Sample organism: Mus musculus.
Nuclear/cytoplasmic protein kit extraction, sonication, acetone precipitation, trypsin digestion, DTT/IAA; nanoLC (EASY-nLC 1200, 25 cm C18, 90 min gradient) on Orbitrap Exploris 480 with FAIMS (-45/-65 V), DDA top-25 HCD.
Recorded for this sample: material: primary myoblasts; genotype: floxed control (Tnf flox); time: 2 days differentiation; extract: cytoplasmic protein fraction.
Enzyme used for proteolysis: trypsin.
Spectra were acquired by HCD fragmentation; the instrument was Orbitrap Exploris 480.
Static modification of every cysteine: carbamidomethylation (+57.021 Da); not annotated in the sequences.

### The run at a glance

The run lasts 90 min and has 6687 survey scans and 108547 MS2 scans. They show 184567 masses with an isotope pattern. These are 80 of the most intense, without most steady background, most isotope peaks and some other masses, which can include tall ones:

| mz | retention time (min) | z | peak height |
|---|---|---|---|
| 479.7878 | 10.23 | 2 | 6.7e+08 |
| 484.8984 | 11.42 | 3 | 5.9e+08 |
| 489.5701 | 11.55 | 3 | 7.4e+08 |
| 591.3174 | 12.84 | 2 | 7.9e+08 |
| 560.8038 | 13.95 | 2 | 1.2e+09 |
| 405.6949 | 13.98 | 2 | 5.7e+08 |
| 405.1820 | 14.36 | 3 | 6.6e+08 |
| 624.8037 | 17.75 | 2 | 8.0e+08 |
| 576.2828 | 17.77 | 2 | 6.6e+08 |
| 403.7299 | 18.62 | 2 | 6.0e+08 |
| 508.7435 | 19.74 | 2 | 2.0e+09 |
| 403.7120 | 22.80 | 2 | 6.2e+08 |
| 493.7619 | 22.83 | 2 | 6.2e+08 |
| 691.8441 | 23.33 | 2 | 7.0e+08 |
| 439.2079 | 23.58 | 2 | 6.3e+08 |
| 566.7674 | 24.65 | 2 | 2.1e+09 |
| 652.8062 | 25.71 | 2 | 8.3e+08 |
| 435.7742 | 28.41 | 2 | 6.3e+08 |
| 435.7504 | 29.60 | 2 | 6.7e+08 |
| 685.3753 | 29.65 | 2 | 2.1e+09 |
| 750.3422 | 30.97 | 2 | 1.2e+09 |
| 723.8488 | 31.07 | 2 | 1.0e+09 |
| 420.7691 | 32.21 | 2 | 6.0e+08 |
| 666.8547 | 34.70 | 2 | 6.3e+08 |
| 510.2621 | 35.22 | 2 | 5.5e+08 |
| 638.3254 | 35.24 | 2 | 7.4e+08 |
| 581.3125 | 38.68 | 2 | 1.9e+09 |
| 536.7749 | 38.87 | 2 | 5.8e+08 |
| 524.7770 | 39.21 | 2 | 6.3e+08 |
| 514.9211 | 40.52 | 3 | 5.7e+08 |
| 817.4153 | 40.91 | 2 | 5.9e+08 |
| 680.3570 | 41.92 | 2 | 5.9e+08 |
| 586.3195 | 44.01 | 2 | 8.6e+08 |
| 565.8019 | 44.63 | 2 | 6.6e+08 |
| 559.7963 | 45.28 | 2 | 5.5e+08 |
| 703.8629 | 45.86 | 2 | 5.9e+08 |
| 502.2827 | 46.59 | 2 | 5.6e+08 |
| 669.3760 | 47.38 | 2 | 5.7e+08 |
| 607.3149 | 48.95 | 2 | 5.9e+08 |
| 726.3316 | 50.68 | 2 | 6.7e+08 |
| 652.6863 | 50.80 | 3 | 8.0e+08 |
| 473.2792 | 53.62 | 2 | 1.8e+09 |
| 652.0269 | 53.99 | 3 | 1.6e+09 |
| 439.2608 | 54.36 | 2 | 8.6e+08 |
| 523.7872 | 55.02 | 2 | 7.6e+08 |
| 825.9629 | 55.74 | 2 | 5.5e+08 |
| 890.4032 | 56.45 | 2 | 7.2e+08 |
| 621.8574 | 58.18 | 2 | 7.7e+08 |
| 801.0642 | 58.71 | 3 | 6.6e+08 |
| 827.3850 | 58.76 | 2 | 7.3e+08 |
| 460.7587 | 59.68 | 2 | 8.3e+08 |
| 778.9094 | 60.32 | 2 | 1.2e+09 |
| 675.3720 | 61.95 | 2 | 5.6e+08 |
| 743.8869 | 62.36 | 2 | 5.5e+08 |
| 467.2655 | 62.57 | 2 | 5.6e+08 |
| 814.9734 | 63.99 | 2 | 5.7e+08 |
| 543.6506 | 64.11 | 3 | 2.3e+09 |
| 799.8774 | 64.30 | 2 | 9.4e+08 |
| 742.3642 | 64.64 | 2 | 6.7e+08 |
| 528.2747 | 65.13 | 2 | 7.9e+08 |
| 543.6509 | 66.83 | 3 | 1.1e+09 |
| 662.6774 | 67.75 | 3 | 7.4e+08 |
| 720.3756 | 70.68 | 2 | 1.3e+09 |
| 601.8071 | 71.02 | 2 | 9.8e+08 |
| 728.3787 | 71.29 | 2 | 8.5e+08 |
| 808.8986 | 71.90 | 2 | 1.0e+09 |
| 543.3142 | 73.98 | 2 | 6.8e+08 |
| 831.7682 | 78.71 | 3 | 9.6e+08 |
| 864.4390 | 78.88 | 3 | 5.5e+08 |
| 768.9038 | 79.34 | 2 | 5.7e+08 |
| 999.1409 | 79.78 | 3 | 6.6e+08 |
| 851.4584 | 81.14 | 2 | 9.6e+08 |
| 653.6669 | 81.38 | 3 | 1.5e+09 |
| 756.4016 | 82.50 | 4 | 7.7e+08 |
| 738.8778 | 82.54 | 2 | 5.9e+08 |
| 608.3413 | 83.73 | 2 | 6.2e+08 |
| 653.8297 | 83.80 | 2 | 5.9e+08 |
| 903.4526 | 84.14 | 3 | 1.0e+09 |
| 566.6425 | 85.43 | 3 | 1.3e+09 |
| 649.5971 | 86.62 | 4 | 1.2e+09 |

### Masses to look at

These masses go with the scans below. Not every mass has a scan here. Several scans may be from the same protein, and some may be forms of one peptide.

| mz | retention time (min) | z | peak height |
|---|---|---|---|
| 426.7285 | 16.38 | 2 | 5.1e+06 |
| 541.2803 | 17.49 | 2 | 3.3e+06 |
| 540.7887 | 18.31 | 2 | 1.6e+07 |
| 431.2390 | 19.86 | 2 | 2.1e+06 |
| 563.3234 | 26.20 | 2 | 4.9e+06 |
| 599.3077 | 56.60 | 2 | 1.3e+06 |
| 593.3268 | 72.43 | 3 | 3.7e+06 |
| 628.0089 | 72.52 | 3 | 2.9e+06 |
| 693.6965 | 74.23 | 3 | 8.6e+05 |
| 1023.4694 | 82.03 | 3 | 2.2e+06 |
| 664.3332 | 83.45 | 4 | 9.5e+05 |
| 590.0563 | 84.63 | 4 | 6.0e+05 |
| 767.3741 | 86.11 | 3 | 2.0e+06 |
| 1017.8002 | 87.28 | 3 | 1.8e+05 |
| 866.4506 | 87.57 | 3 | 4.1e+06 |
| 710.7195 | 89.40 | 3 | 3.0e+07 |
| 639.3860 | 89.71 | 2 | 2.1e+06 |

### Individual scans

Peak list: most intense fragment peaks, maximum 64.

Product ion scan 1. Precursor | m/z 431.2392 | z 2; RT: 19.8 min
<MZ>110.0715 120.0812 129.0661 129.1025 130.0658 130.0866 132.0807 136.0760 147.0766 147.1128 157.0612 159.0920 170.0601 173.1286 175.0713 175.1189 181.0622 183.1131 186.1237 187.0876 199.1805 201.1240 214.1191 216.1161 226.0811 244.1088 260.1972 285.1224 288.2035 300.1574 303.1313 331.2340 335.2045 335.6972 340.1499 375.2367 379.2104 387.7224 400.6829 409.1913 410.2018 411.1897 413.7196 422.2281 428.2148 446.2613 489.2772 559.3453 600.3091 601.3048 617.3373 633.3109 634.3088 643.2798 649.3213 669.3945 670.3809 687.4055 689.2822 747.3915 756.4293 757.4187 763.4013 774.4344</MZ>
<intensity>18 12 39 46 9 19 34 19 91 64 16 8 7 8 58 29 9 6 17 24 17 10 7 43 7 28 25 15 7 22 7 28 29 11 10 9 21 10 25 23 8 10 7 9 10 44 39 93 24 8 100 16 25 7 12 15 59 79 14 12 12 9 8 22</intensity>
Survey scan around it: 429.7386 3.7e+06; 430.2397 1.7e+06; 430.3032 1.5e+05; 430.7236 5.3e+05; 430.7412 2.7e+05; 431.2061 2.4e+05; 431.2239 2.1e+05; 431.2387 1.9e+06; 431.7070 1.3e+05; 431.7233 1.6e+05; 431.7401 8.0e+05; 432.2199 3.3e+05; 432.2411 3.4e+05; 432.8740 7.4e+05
Fragment assignments: 147.11 (y1 +K) | 260.20 (y2 +L) | 331.23 (y3 +A) | 446.26 (y4 +D) | 559.35 (y5 +L) | 687.41 (y6 +Q) | 774.43 (y7 +S) | 387.72 (y7++) | 175.07 (b2 +SS) | 303.13 (b3 +Q) | 129.10 (y1-H2O) | 130.09 (y1-NH3) | 669.39 (y6-H2O) | 670.38 (y6-NH3) | 335.20 (y6-H2O++) | 756.43 (y7-H2O) | 379.21 (y7-NH3++) | 157.06 (b2-H2O) | 285.12 (b3-H2O) | 147.08 (a2) | 422.23 (precursor-H2O++) | 300.16 (int LDA) | 428.21 (int QLDA)
Putative IDs:
1) SSQLDALK - 0.99
Protein: Endoplasmic reticulum metallopeptidase 1 (Ermp1, Q3UVK0)

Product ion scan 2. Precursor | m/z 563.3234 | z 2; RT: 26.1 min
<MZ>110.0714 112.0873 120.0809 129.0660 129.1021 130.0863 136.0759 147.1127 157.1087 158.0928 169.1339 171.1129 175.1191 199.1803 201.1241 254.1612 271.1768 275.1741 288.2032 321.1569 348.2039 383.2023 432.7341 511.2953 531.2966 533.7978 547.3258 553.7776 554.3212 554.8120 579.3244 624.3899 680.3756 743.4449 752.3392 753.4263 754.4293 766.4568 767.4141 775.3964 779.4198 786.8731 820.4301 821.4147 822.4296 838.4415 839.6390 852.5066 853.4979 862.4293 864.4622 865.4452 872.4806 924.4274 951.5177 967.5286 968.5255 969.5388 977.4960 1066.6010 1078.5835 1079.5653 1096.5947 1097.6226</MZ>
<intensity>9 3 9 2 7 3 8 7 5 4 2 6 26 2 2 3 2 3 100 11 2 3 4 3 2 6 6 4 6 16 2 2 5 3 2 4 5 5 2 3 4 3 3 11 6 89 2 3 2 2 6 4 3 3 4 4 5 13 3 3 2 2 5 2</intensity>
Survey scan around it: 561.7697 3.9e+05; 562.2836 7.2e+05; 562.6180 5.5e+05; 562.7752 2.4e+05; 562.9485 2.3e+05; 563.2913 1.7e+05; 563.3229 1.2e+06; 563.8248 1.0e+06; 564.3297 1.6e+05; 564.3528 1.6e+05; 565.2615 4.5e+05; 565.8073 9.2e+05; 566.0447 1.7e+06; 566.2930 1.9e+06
Fragment assignments: 175.12 (y1 +R) | 288.20 (y2 +L) | 531.30 (y4 +QD) | 743.44 (y6 +VL) | 872.48 (y7 +E) | 969.54 (y8 +P) | 254.16 (b2 +RP) | 383.20 (b3 +E) | 838.44 (b7) | 951.52 (b8 +L) | 157.11 (y1-H2O) | 158.09 (y1-NH3) | 271.18 (y2-NH3) | 820.43 (b7-H2O) | 821.41 (b7-NH3) | 554.32 (precursor-H2O++) | 554.81 (precursor-NH3++) | 112.09 (R-NH3 immonium)
Putative IDs:
1) RPEVLQDLR - 0.99
Protein: Hippocalcin-like protein 1 (Hpcal1, P62748)

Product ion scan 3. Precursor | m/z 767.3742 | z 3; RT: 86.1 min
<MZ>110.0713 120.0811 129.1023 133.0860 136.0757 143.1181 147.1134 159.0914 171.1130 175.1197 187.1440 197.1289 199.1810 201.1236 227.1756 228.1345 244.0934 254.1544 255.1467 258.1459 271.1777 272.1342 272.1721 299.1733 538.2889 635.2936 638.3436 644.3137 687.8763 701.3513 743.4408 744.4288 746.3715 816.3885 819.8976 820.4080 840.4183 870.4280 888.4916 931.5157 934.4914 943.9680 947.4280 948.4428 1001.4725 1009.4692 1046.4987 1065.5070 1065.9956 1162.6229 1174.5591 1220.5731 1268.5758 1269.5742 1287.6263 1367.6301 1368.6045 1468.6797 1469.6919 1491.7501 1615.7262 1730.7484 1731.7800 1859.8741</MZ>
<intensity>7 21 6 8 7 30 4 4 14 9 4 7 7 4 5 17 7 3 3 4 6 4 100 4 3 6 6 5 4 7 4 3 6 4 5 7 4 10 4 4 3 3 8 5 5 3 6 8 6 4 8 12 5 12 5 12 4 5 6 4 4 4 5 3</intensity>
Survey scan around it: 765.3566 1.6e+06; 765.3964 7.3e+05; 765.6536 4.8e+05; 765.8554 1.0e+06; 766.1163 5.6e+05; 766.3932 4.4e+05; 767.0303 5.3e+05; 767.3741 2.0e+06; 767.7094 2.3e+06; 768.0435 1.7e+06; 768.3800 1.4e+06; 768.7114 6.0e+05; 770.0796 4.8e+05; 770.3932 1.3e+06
Fragment assignments: 175.12 (y1 +R) | 272.17 (y2 +P) | 258.15 (y4++ +KD) | 701.35 (y6 +GE) | 816.39 (y7 +D) | 947.43 (y8 +M) | 1046.50 (y9 +V) | 1174.56 (y10 +Q) | 1287.63 (y11 +I) | 644.31 (y11++) | 1491.75 (y13 +GF) | 746.37 (y13++) | 819.90 (y14++ +F) | 870.43 (y15++ +T) | 943.97 (y16++ +F) | 1001.47 (y17++ +D) | 1065.51 (y19++ +GA) | 171.11 (b2 +GL) | 228.13 (b3 +G) | 299.17 (b4 +A) | 255.15 (y2-NH3) | 948.44 (b18-H2O++) | 143.12 (a2) | 271.18 (a4) | 244.09 (int GAD) | 120.08 (F immonium)
Putative IDs:
1) GLGADFTFGFIQVMDGEKDPR - 0.99
Protein: MMS19 nucleotide excision repair protein homolog (Mms19, Q9D071)

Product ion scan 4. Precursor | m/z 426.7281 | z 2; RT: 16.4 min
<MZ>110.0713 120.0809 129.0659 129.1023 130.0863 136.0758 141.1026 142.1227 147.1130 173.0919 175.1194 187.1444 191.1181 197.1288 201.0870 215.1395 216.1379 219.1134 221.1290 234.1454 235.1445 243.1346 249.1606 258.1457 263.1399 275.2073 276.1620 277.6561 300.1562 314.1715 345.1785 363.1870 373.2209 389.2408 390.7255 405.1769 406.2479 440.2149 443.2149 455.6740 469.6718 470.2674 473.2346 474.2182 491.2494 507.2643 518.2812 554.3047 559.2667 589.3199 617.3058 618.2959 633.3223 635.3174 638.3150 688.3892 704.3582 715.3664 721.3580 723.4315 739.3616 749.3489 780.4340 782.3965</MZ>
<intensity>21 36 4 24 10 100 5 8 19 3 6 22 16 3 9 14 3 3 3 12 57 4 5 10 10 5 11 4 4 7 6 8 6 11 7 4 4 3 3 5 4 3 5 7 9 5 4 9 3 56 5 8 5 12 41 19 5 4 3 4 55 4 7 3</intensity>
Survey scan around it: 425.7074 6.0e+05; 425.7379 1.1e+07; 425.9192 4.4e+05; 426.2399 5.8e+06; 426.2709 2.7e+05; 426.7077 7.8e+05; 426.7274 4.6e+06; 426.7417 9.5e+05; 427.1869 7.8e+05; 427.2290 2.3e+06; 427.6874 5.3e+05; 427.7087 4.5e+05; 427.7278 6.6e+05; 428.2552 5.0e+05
Fragment assignments: 147.11 (y1 +K) | 234.15 (y2 +S) | 363.19 (y3 +E) | 491.25 (y4 +Q) | 638.32 (y5 +F) | 739.36 (y6 +T) | 215.14 (b2 +IT) | 129.10 (y1-H2O) | 130.09 (y1-NH3) | 345.18 (y3-H2O) | 473.23 (y4-H2O) | 474.22 (y4-NH3) | 721.36 (y6-H2O) | 197.13 (b2-H2O) | 187.14 (a2) | 405.18 (int FQE) | 120.08 (F immonium)
Putative IDs:
1) ITFQESK - 0.98
Protein: Omega-amidase NIT2 (Nit2, Q9JHW2)

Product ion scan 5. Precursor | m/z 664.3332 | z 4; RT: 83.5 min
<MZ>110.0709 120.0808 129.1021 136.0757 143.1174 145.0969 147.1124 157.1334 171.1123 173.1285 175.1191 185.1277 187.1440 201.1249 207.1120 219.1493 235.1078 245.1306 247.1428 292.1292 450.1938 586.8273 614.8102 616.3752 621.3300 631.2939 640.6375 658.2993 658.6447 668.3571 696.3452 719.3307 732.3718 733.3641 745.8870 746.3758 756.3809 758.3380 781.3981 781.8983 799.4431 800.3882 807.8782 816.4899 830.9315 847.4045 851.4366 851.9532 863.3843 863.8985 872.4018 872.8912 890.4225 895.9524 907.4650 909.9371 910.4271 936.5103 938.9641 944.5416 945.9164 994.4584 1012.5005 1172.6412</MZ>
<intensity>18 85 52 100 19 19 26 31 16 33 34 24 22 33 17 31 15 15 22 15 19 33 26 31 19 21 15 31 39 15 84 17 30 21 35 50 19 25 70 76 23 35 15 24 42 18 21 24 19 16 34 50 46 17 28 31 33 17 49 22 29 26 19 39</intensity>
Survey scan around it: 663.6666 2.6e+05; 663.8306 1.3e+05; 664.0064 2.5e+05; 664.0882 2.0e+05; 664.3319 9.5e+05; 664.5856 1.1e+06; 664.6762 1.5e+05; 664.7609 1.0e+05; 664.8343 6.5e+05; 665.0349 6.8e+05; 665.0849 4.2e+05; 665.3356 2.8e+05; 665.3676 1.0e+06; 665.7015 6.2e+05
Fragment assignments: 175.12 (y1 +R) | 799.44 (y6) | 936.51 (y7 +H) | 614.81 (y9++ +YE) | 696.35 (y10++ +Y) | 745.89 (y11++ +V) | 781.40 (y12++ +A) | 830.93 (y13++ +V) | 938.96 (y15++ +SE) | 1012.50 (y16++ +F) | 201.12 (b2 +VT) | 994.46 (b9) | 847.40 (b8-H2O) | 173.13 (a2) | 110.07 (H immonium) | 120.08 (F immonium) | 136.08 (Y immonium) | 781.90 (y12++ iso1)
Putative IDs:
1) VTEGPFFSEVAVYYEHFHQVIR - 0.99
Protein: Alpha-mannosidase 2x (Man2a2, Q8BRK9)

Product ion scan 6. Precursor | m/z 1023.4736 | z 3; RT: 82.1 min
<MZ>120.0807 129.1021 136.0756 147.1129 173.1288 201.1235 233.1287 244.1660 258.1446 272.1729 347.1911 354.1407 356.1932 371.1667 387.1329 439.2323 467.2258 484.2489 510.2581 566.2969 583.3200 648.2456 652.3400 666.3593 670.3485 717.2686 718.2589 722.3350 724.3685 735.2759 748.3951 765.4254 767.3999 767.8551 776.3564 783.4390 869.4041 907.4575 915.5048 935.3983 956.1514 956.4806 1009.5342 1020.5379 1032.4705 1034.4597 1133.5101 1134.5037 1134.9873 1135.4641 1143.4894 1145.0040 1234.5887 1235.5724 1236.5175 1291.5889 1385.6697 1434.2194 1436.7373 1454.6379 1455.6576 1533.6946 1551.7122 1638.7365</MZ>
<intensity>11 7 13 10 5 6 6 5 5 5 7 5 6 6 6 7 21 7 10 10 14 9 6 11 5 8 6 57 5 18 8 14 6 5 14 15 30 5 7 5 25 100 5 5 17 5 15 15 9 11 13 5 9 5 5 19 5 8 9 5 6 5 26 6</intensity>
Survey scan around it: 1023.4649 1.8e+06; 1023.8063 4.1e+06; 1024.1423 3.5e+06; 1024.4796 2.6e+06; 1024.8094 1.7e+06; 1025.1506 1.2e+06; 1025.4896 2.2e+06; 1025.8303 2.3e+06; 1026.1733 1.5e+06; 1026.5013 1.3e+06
Fragment assignments: 147.11 (y1 +K) | 347.19 (y3 +AE) | 510.26 (y4 +Y) | 722.34 (y6 +PD) | 869.40 (y7 +F) | 1032.47 (y8 +Y) | 1133.51 (y9 +T) | 1291.59 (y11 +GT) | 1454.64 (y12 +Y) | 1551.71 (y13 +P) | 776.36 (y13++) | 1638.74 (y14 +S) | 1143.49 (y19++) | 371.17 (b4) | 484.25 (b5 +I) | 583.32 (b6 +V) | 670.35 (b7 +S) | 783.44 (b8 +L) | 1009.53 (b10 +PE) | 129.10 (y1-H2O) | 258.14 (y2-H2O) | 1533.69 (y13-H2O) | 767.86 (y13-NH3++) | 1134.50 (y19-H2O++) | 1134.99 (y19-NH3++) | 354.14 (b4-NH3) | 467.23 (b5-NH3) | 566.30 (b6-NH3) | 652.34 (b7-H2O) | 765.43 (b8-H2O) | 173.13 (int SL-CO) | 201.12 (int SL) | 356.19 (int GANI) | 387.13 (int PEC) | 648.25 (int PECFN) | 735.28 (int PECFNS) | 120.08 (F immonium) | 136.08 (Y immonium)
Putative IDs:
1) QGANIVSLPECFNSPYGTTYFPDYAEK - 0.99
Protein: Omega-amidase NIT2 (Nit2, Q9JHW2)

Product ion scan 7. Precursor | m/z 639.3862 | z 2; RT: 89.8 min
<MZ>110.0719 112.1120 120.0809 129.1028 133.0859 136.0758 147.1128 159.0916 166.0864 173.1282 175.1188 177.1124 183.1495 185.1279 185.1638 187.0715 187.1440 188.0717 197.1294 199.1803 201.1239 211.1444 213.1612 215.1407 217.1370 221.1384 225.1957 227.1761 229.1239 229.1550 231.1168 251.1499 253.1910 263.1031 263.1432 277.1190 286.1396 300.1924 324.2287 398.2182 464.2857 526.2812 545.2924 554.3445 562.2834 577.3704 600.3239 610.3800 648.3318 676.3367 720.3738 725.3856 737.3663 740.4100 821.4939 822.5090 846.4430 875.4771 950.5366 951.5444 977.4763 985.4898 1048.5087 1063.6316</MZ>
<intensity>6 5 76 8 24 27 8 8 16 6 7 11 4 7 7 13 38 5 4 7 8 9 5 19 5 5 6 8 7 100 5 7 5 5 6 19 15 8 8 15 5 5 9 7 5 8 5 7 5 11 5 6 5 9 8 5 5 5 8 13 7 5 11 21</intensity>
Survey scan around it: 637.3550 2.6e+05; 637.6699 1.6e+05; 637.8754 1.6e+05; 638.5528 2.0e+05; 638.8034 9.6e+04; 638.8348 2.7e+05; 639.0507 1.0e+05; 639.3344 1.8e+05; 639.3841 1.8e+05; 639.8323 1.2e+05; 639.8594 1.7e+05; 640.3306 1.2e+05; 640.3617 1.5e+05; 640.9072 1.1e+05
Fragment assignments: 147.11 (y1 +K) | 464.29 (y4 +GFL) | 577.37 (y5 +L) | 821.49 (y7 +MI) | 950.54 (y8 +E) | 215.14 (b2 +TI) | 129.10 (y1-H2O) | 197.13 (b2-H2O) | 187.14 (a2) | 120.08 (F immonium)
Putative IDs:
1) TILEMILGFLK - 0.90
Protein: MMS19 nucleotide excision repair protein homolog (Mms19, Q9D071)

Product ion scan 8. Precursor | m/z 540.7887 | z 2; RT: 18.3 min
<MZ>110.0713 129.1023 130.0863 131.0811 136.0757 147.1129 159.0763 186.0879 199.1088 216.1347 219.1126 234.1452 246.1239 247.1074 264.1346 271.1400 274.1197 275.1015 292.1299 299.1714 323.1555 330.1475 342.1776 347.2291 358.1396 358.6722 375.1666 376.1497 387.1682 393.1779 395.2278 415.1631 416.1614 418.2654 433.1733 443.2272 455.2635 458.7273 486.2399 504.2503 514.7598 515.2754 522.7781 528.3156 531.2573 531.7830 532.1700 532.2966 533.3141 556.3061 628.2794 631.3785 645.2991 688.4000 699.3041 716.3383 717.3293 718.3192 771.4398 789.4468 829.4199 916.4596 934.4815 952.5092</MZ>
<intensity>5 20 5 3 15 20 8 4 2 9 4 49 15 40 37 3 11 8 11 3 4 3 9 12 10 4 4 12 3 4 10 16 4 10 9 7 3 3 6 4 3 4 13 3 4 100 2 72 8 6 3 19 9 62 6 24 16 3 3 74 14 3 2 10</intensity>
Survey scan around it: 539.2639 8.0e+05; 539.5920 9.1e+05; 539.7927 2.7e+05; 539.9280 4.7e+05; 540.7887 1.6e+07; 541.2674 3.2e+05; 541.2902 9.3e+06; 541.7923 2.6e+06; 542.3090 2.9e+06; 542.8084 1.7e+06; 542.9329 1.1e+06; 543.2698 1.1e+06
Fragment assignments: 147.11 (y1 +K) | 234.15 (y2 +S) | 347.23 (y3 +I) | 418.27 (y4 +A) | 631.38 (y6 +VN) | 688.40 (y7 +G) | 789.45 (y8 +T) | 395.23 (y8++) | 952.51 (y9 +Y) | 292.13 (b2 +QY) | 393.18 (b3 +T) | 129.10 (y1-H2O) | 130.09 (y1-NH3) | 216.13 (y2-H2O) | 771.44 (y8-H2O) | 274.12 (b2-H2O) | 275.10 (b2-NH3) | 375.17 (b3-H2O) | 376.15 (b3-NH3) | 433.17 (b4-NH3) | 531.26 (b5-H2O) | 645.30 (b6-H2O) | 716.34 (b7-H2O) | 829.42 (b8-H2O) | 916.46 (b9-H2O) | 264.13 (a2) | 531.78 (precursor-H2O++) | 131.08 (int TG-CO) | 159.08 (int TG) | 186.09 (int NA) | 271.14 (int GVN) | 299.17 (int NAI) | 342.18 (int GVNA) | 136.08 (Y immonium)
Putative IDs:
1) QYTGVNAISK - 0.99
Protein: Actin-related protein 3 (Actr3, Q99JY9)

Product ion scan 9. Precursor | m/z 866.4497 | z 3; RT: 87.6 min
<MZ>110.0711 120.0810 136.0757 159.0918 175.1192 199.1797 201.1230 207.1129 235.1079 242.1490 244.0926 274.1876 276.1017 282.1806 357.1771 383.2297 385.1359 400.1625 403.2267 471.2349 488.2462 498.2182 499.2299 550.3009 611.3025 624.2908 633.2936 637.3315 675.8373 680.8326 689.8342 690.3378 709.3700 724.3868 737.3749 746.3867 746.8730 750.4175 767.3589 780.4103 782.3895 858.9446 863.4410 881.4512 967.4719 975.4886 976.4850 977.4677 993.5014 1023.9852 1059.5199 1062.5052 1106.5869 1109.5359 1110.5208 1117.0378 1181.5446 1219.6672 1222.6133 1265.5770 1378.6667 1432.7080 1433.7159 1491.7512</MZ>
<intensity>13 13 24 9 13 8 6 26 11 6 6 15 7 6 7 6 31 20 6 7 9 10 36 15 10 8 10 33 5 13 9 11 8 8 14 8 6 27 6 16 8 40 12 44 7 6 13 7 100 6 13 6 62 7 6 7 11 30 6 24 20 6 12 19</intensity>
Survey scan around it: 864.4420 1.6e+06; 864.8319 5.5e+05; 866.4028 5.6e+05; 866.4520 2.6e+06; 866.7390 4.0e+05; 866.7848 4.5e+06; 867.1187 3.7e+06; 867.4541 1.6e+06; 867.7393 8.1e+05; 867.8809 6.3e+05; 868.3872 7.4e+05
Fragment assignments: 175.12 (y1 +R) | 274.19 (y2 +V) | 403.23 (y3 +E) | 550.30 (y4 +F) | 637.33 (y5 +S) | 750.42 (y6 +L) | 993.50 (y8 +QD) | 1106.59 (y9 +I) | 1219.67 (y10 +L) | 724.39 (y12++ +DI) | 858.94 (y15++ +PN(deam)G) | 400.16 (b3 +FDH) | 499.23 (b4 +V) | 709.37 (b6 +PL) | 780.41 (b7 +A) | 881.45 (b8 +T) | 1265.58 (b12) | 633.29 (b12++) | 1378.67 (b13 +I) | 689.83 (b13++) | 1491.75 (b14 +L) | 746.39 (b14++) | 975.49 (y8-H2O) | 976.49 (y8-NH3) | 488.25 (y8-H2O++) | 863.44 (b8-H2O) | 624.29 (b12-H2O++) | 680.83 (b13-H2O++) | 737.37 (b14-H2O++) | 235.11 (a2) | 471.23 (a4) | 201.12 (int LS) | 242.15 (int IQ) | 244.09 (int QD) | 282.18 (int PLA) | 357.18 (int IQD) | 383.23 (int PLAT) | 385.14 (int PN(deam)GD) | 498.22 (int PN(deam)GDI) | 611.30 (int PN(deam)GDIL) | 110.07 (H immonium) | 120.08 (F immonium) | 690.34 (b13++ iso1)
Putative IDs:
1) FDHVPLATPN(deam)GDILIQDLSFEVR - 0.95
Protein: ATP-binding cassette sub-family D member 3 (Abcd3, P55096)

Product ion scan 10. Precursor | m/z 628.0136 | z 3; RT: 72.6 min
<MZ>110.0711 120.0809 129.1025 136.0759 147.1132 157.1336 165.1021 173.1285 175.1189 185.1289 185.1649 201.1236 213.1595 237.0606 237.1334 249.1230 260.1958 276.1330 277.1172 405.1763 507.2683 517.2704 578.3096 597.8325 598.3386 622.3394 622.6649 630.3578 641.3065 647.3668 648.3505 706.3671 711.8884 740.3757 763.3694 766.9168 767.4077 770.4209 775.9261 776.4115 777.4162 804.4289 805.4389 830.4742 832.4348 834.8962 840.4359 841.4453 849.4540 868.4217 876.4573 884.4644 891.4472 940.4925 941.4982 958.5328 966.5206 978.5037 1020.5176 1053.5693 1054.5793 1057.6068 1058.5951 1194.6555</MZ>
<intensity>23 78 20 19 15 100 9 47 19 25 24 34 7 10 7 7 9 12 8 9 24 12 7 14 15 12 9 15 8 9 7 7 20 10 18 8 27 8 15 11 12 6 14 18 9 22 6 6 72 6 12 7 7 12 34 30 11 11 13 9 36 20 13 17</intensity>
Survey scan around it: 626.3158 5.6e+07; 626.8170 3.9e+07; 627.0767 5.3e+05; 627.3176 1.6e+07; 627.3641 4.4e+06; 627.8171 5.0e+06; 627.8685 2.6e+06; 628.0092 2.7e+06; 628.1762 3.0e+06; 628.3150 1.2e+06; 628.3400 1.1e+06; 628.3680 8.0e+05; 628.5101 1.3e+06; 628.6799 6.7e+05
Fragment assignments: 175.12 (y1 +R) | 517.27 (y4 +QVD) | 630.36 (y5 +L) | 830.47 (y7 +SL) | 958.53 (y8 +Q) | 1057.61 (y9 +V) | 1194.66 (y10 +H) | 597.83 (y10++) | 647.37 (y11++ +V) | 711.89 (y12++ +E) | 775.93 (y13++ +Q) | 849.45 (y14++ +F) | 185.13 (b2 +AI) | 941.50 (y8-NH3) | 766.92 (y13-H2O++) | 767.41 (y13-NH3++) | 157.13 (a2) | 622.34 (precursor-NH3+++) | 173.13 (int SL-CO) | 201.12 (int SL) | 237.13 (int VH) | 276.13 (int FQ) | 405.18 (int FQE) | 110.07 (H immonium) | 120.08 (F immonium) | 598.34 (y10++ iso1)
Putative IDs:
1) AIFQEVHVQSLLQVDR - 0.99
Protein: MMS19 nucleotide excision repair protein homolog (Mms19, Q9D071)

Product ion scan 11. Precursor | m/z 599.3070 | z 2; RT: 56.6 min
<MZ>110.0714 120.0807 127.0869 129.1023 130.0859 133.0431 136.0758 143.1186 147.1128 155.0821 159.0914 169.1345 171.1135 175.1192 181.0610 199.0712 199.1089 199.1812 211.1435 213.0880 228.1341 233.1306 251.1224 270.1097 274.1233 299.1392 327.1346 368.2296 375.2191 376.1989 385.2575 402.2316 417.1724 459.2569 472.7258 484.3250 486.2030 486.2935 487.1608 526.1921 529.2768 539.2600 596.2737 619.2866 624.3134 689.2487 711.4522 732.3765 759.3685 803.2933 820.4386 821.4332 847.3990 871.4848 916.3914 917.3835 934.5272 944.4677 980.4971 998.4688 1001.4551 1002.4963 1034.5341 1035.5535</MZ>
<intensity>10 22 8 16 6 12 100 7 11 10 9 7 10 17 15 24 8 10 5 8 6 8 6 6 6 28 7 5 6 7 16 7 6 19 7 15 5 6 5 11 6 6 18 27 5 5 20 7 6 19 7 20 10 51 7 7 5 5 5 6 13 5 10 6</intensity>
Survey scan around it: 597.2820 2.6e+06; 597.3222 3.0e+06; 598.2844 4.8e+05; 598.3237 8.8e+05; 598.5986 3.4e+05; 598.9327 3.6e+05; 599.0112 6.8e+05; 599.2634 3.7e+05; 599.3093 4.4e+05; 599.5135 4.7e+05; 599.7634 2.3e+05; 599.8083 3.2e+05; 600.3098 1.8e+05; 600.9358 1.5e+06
Fragment assignments: 175.12 (y1 +R) | 385.26 (y3 +PL) | 484.33 (y4 +V) | 711.45 (y6 +LN) | 871.48 (y7 +C) | 327.13 (b2 +YY) | 487.16 (b3 +C) | 368.23 (y3-NH3) | 299.14 (a2) | 133.04 (C(cam) immonium) | 136.08 (Y immonium)
Putative IDs:
1) YYCLNVPLR - 0.99
Protein: Histone deacetylase 3 (Hdac3, O88895)

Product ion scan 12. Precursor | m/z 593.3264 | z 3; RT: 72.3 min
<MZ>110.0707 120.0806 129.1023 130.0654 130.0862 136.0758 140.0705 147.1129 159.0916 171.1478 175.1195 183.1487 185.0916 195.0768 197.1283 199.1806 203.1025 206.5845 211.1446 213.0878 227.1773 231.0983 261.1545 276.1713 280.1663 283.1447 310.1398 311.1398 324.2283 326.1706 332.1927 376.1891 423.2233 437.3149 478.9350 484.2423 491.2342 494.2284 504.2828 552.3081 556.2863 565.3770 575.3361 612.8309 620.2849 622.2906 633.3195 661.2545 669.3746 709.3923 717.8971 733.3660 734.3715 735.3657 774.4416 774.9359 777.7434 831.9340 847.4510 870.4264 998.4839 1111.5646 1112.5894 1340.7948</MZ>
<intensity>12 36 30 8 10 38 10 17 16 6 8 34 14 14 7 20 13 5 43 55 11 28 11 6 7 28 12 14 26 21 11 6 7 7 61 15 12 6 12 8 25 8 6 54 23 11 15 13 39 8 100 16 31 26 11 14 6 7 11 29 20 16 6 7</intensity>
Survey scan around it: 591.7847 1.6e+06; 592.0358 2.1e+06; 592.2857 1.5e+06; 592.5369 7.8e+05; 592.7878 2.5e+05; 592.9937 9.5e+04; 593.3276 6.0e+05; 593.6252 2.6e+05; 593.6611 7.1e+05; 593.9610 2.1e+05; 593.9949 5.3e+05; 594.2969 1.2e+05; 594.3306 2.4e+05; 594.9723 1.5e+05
Fragment assignments: 147.11 (y1 +K) | 261.15 (y2 +N) | 332.19 (y3 +A) | 620.28 (y5 +CQ) | 733.37 (y6 +L) | 870.43 (y7 +H) | 998.48 (y8 +Q) | 1111.56 (y9 +L) | 556.29 (y9++) | 612.83 (y10++ +L) | 669.37 (y11++ +L) | 717.90 (y12++ +P) | 478.94 (y12+++) | 774.44 (y13++ +L) | 231.10 (b2 +ET) | 129.10 (y1-H2O) | 130.09 (y1-NH3) | 491.23 (y8-NH3++) | 709.39 (y12-NH3++) | 213.09 (b2-H2O) | 326.17 (b3-H2O) | 423.22 (b4-H2O) | 203.10 (a2) | 183.15 (int LP-CO) | 199.18 (int LL-CO) | 211.14 (int LP) | 227.18 (int LL) | 324.23 (int LPL) | 437.31 (int LPLL) | 110.07 (H immonium)
Putative IDs:
1) ETLPLLLQHLCQANK - 0.99
Protein: MMS19 nucleotide excision repair protein homolog (Mms19, Q9D071)

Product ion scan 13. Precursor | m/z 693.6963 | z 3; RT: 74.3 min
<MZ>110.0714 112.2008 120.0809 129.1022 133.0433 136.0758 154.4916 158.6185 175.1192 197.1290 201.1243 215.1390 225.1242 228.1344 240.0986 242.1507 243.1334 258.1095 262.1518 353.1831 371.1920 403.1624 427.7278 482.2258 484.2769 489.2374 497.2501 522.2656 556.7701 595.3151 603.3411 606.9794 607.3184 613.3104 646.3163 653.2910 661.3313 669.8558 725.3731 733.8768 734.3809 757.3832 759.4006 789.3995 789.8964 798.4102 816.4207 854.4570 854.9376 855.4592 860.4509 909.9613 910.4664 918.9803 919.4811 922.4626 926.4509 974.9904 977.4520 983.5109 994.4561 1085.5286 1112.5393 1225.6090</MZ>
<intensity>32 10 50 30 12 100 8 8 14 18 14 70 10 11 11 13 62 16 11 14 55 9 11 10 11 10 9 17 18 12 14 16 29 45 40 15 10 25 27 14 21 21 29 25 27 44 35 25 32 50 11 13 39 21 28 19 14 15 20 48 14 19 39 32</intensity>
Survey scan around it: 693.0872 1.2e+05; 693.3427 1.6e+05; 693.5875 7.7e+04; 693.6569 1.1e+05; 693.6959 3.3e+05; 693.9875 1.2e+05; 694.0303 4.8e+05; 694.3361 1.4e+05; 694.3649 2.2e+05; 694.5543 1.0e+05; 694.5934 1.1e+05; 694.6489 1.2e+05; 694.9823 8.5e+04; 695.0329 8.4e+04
Fragment assignments: 175.12 (y1 +R) | 262.15 (y2 +S) | 603.34 (y5 +DII) | 427.73 (y7++ +NH) | 1112.54 (y9 +EE) | 556.77 (y9++) | 669.86 (y11++ +LL) | 733.88 (y12++ +Q) | 798.41 (y13++ +E) | 854.94 (y14++ +L) | 918.98 (y15++ +Q) | 983.51 (y16++ +E) | 243.13 (b2 +IE) | 371.19 (b3 +Q) | 484.28 (b4 +L) | 613.31 (b5 +E) | 854.46 (b7 +QL) | 1225.61 (b10 +LEE) | 661.33 (y11-NH3++) | 725.37 (y12-NH3++) | 789.40 (y13-H2O++) | 789.90 (y13-NH3++) | 909.96 (y15-H2O++) | 910.47 (y15-NH3++) | 974.99 (y16-NH3++) | 225.12 (b2-H2O) | 353.18 (b3-H2O) | 595.32 (b5-H2O) | 215.14 (a2) | 201.12 (int IS) | 240.10 (int EQ-H2O) | 242.15 (int QL) | 258.11 (int EQ) | 110.07 (H immonium) | 734.38 (y12++ iso1) | 919.48 (y15++ iso1)
Putative IDs:
1) IEQLEQLLEENHDIISR - 0.99
Protein: Alpha-mannosidase 2x (Man2a2, Q8BRK9)

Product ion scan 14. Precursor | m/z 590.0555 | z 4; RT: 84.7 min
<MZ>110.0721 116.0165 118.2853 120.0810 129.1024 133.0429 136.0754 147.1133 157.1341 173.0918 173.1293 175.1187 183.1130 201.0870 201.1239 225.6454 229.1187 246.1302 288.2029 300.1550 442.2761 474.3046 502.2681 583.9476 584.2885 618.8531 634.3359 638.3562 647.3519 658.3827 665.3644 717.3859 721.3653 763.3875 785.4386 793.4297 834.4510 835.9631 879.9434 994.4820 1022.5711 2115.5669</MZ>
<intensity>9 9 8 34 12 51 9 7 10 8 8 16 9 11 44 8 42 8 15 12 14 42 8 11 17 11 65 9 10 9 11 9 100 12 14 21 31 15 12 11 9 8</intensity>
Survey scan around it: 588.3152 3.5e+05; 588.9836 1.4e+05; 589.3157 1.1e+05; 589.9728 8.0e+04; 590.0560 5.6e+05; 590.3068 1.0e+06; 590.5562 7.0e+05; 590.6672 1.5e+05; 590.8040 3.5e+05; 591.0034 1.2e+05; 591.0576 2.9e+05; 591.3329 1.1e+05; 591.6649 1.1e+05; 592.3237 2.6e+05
Fragment assignments: 175.12 (y1 +R) | 288.20 (y2 +L) | 474.30 (y4 +SV) | 634.34 (y5 +C) | 721.37 (y6 +S) | 834.45 (y7 +L) | 994.48 (y8 +C) | 879.94 (y16++) | 229.12 (b2 +VE) | 300.16 (b3 +A) | 201.12 (a2) | 173.09 (int TA) | 201.09 (int EA) | 110.07 (H immonium) | 133.04 (C(cam) immonium)
Putative IDs:
1) VEAEGLAALHSLTACLSCSVLR - 0.90
Protein: MMS19 nucleotide excision repair protein homolog (Mms19, Q9D071)

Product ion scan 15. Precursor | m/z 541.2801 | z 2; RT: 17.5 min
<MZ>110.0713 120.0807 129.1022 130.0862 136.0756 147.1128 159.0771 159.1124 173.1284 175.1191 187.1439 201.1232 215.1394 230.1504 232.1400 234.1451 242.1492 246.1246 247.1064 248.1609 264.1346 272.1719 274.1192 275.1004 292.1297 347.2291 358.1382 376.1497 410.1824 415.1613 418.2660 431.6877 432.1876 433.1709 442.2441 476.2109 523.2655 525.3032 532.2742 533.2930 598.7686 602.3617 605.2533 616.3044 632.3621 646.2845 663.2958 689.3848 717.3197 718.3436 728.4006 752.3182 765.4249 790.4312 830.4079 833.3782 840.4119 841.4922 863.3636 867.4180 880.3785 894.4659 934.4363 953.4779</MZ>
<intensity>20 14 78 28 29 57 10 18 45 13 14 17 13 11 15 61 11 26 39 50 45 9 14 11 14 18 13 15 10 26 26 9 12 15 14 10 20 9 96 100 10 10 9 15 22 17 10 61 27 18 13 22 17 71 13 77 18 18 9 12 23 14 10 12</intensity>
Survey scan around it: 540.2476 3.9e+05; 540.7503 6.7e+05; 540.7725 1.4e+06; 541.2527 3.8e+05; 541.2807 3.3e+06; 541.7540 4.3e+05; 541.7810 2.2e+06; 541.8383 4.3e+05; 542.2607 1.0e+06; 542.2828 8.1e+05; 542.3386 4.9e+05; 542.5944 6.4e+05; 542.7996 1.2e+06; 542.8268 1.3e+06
Against scan 8, the neutral mass is about 0.98 Da heavier. Recurring here: scan 8's b2, y1, y2, y3 and y4. Shifted by that mass: scan 8's y6 to 632.36, y7 to 689.38, y8 to 790.43.
Fragment assignments: 147.11 (y1 +K) | 234.15 (y2 +S) | 347.23 (y3 +I) | 418.27 (y4 +A) | 533.29 (y5 +N(deam)) | 632.36 (y6 +V) | 689.38 (y7 +G) | 790.43 (y8 +T) | 292.13 (b2 +QY) | 129.10 (y1-H2O) | 130.09 (y1-NH3) | 274.12 (b2-H2O) | 275.10 (b2-NH3) | 376.15 (b3-NH3) | 432.19 (b4-H2O) | 433.17 (b4-NH3) | 646.28 (b6-H2O) | 717.32 (b7-H2O) | 830.41 (b8-H2O) | 264.13 (a2) | 532.27 (precursor-H2O++) | 159.08 (int TG) | 173.13 (int IS-CO) | 201.12 (int IS) | 136.08 (Y immonium)
Putative IDs:
1) QYTGVN(deam)AISK - 0.99
Protein: Actin-related protein 3 (Actr3, Q99JY9)

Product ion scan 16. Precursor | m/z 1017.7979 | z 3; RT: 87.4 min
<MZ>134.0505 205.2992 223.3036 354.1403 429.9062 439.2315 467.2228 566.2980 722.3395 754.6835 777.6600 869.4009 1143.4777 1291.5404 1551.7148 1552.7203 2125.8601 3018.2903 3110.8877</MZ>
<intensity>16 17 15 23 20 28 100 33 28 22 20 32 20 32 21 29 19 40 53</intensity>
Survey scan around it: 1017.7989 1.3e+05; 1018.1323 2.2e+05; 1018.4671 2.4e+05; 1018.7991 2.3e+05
Compared with scan 6, the neutral mass is about 17.03 Da lighter. Recurring here: that scan's y6, y7, y13 and y19++. Moved by the same mass: scan 6's b4 to 354.14, b5 to 467.22, b6 to 566.30.
Fragment assignments: 722.34 (y6) | 869.40 (y7 +F) | 1551.71 (y13) | 1143.48 (y19++) | 354.14 (b4) | 467.22 (b5 +I) | 566.30 (b6 +V) | 439.23 (a5) | 1552.72 (y13 iso1)
Putative IDs:
1) (pyro)-QGANIVSLPECFNSPYGTTYFPDYAEK - 0.90
Protein: Omega-amidase NIT2 (Nit2, Q9JHW2)

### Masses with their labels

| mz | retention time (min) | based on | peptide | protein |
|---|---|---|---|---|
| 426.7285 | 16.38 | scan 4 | ITFQESK | Nit2 |
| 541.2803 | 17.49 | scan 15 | QYTGVN(deam)AISK | Actr3 |
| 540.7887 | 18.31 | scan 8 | QYTGVNAISK | Actr3 |
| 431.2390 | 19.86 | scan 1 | SSQLDALK | Ermp1 |
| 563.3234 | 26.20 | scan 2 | RPEVLQDLR | Hpcal1 |
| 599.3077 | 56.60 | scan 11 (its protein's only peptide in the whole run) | YYCLNVPLR | Hdac3 (rests on one peptide) |
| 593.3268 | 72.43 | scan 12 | ETLPLLLQHLCQANK | Mms19 |
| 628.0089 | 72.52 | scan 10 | AIFQEVHVQSLLQVDR | Mms19 |
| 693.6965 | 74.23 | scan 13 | IEQLEQLLEENHDIISR | Man2a2 |
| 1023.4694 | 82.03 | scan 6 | QGANIVSLPECFNSPYGTTYFPDYAEK | Nit2 |
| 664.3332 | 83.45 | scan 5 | VTEGPFFSEVAVYYEHFHQVIR | Man2a2 |
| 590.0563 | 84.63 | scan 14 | VEAEGLAALHSLTACLSCSVLR | Mms19 |
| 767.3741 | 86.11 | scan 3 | GLGADFTFGFIQVMDGEKDPR | Mms19 |
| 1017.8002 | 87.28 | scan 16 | (pyro)-QGANIVSLPECFNSPYGTTYFPDYAEK | Nit2 |
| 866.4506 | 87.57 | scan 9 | FDHVPLATPN(deam)GDILIQDLSFEVR | Abcd3 |
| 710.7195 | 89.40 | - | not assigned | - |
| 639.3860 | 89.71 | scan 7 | TILEMILGFLK | Mms19 |

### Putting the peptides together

- Scans 3, 7, 10, 12 and 14: 5 peptides of MMS19 nucleotide excision repair protein homolog (Mms19, Q9D071). These scans cover residues 134-149, 169-189, 318-339, 413-423 and 572-586 of its 1031 residues.
- Scans 4, 6 and 16: 2 peptides of Omega-amidase NIT2 (Nit2, Q9JHW2). These scans cover residues 34-60 and 124-130 of its 276 residues.
- Scans 5 and 13: 2 peptides of Alpha-mannosidase 2x (Man2a2, Q8BRK9). These scans cover residues 54-70 and 835-856 of its 1152 residues.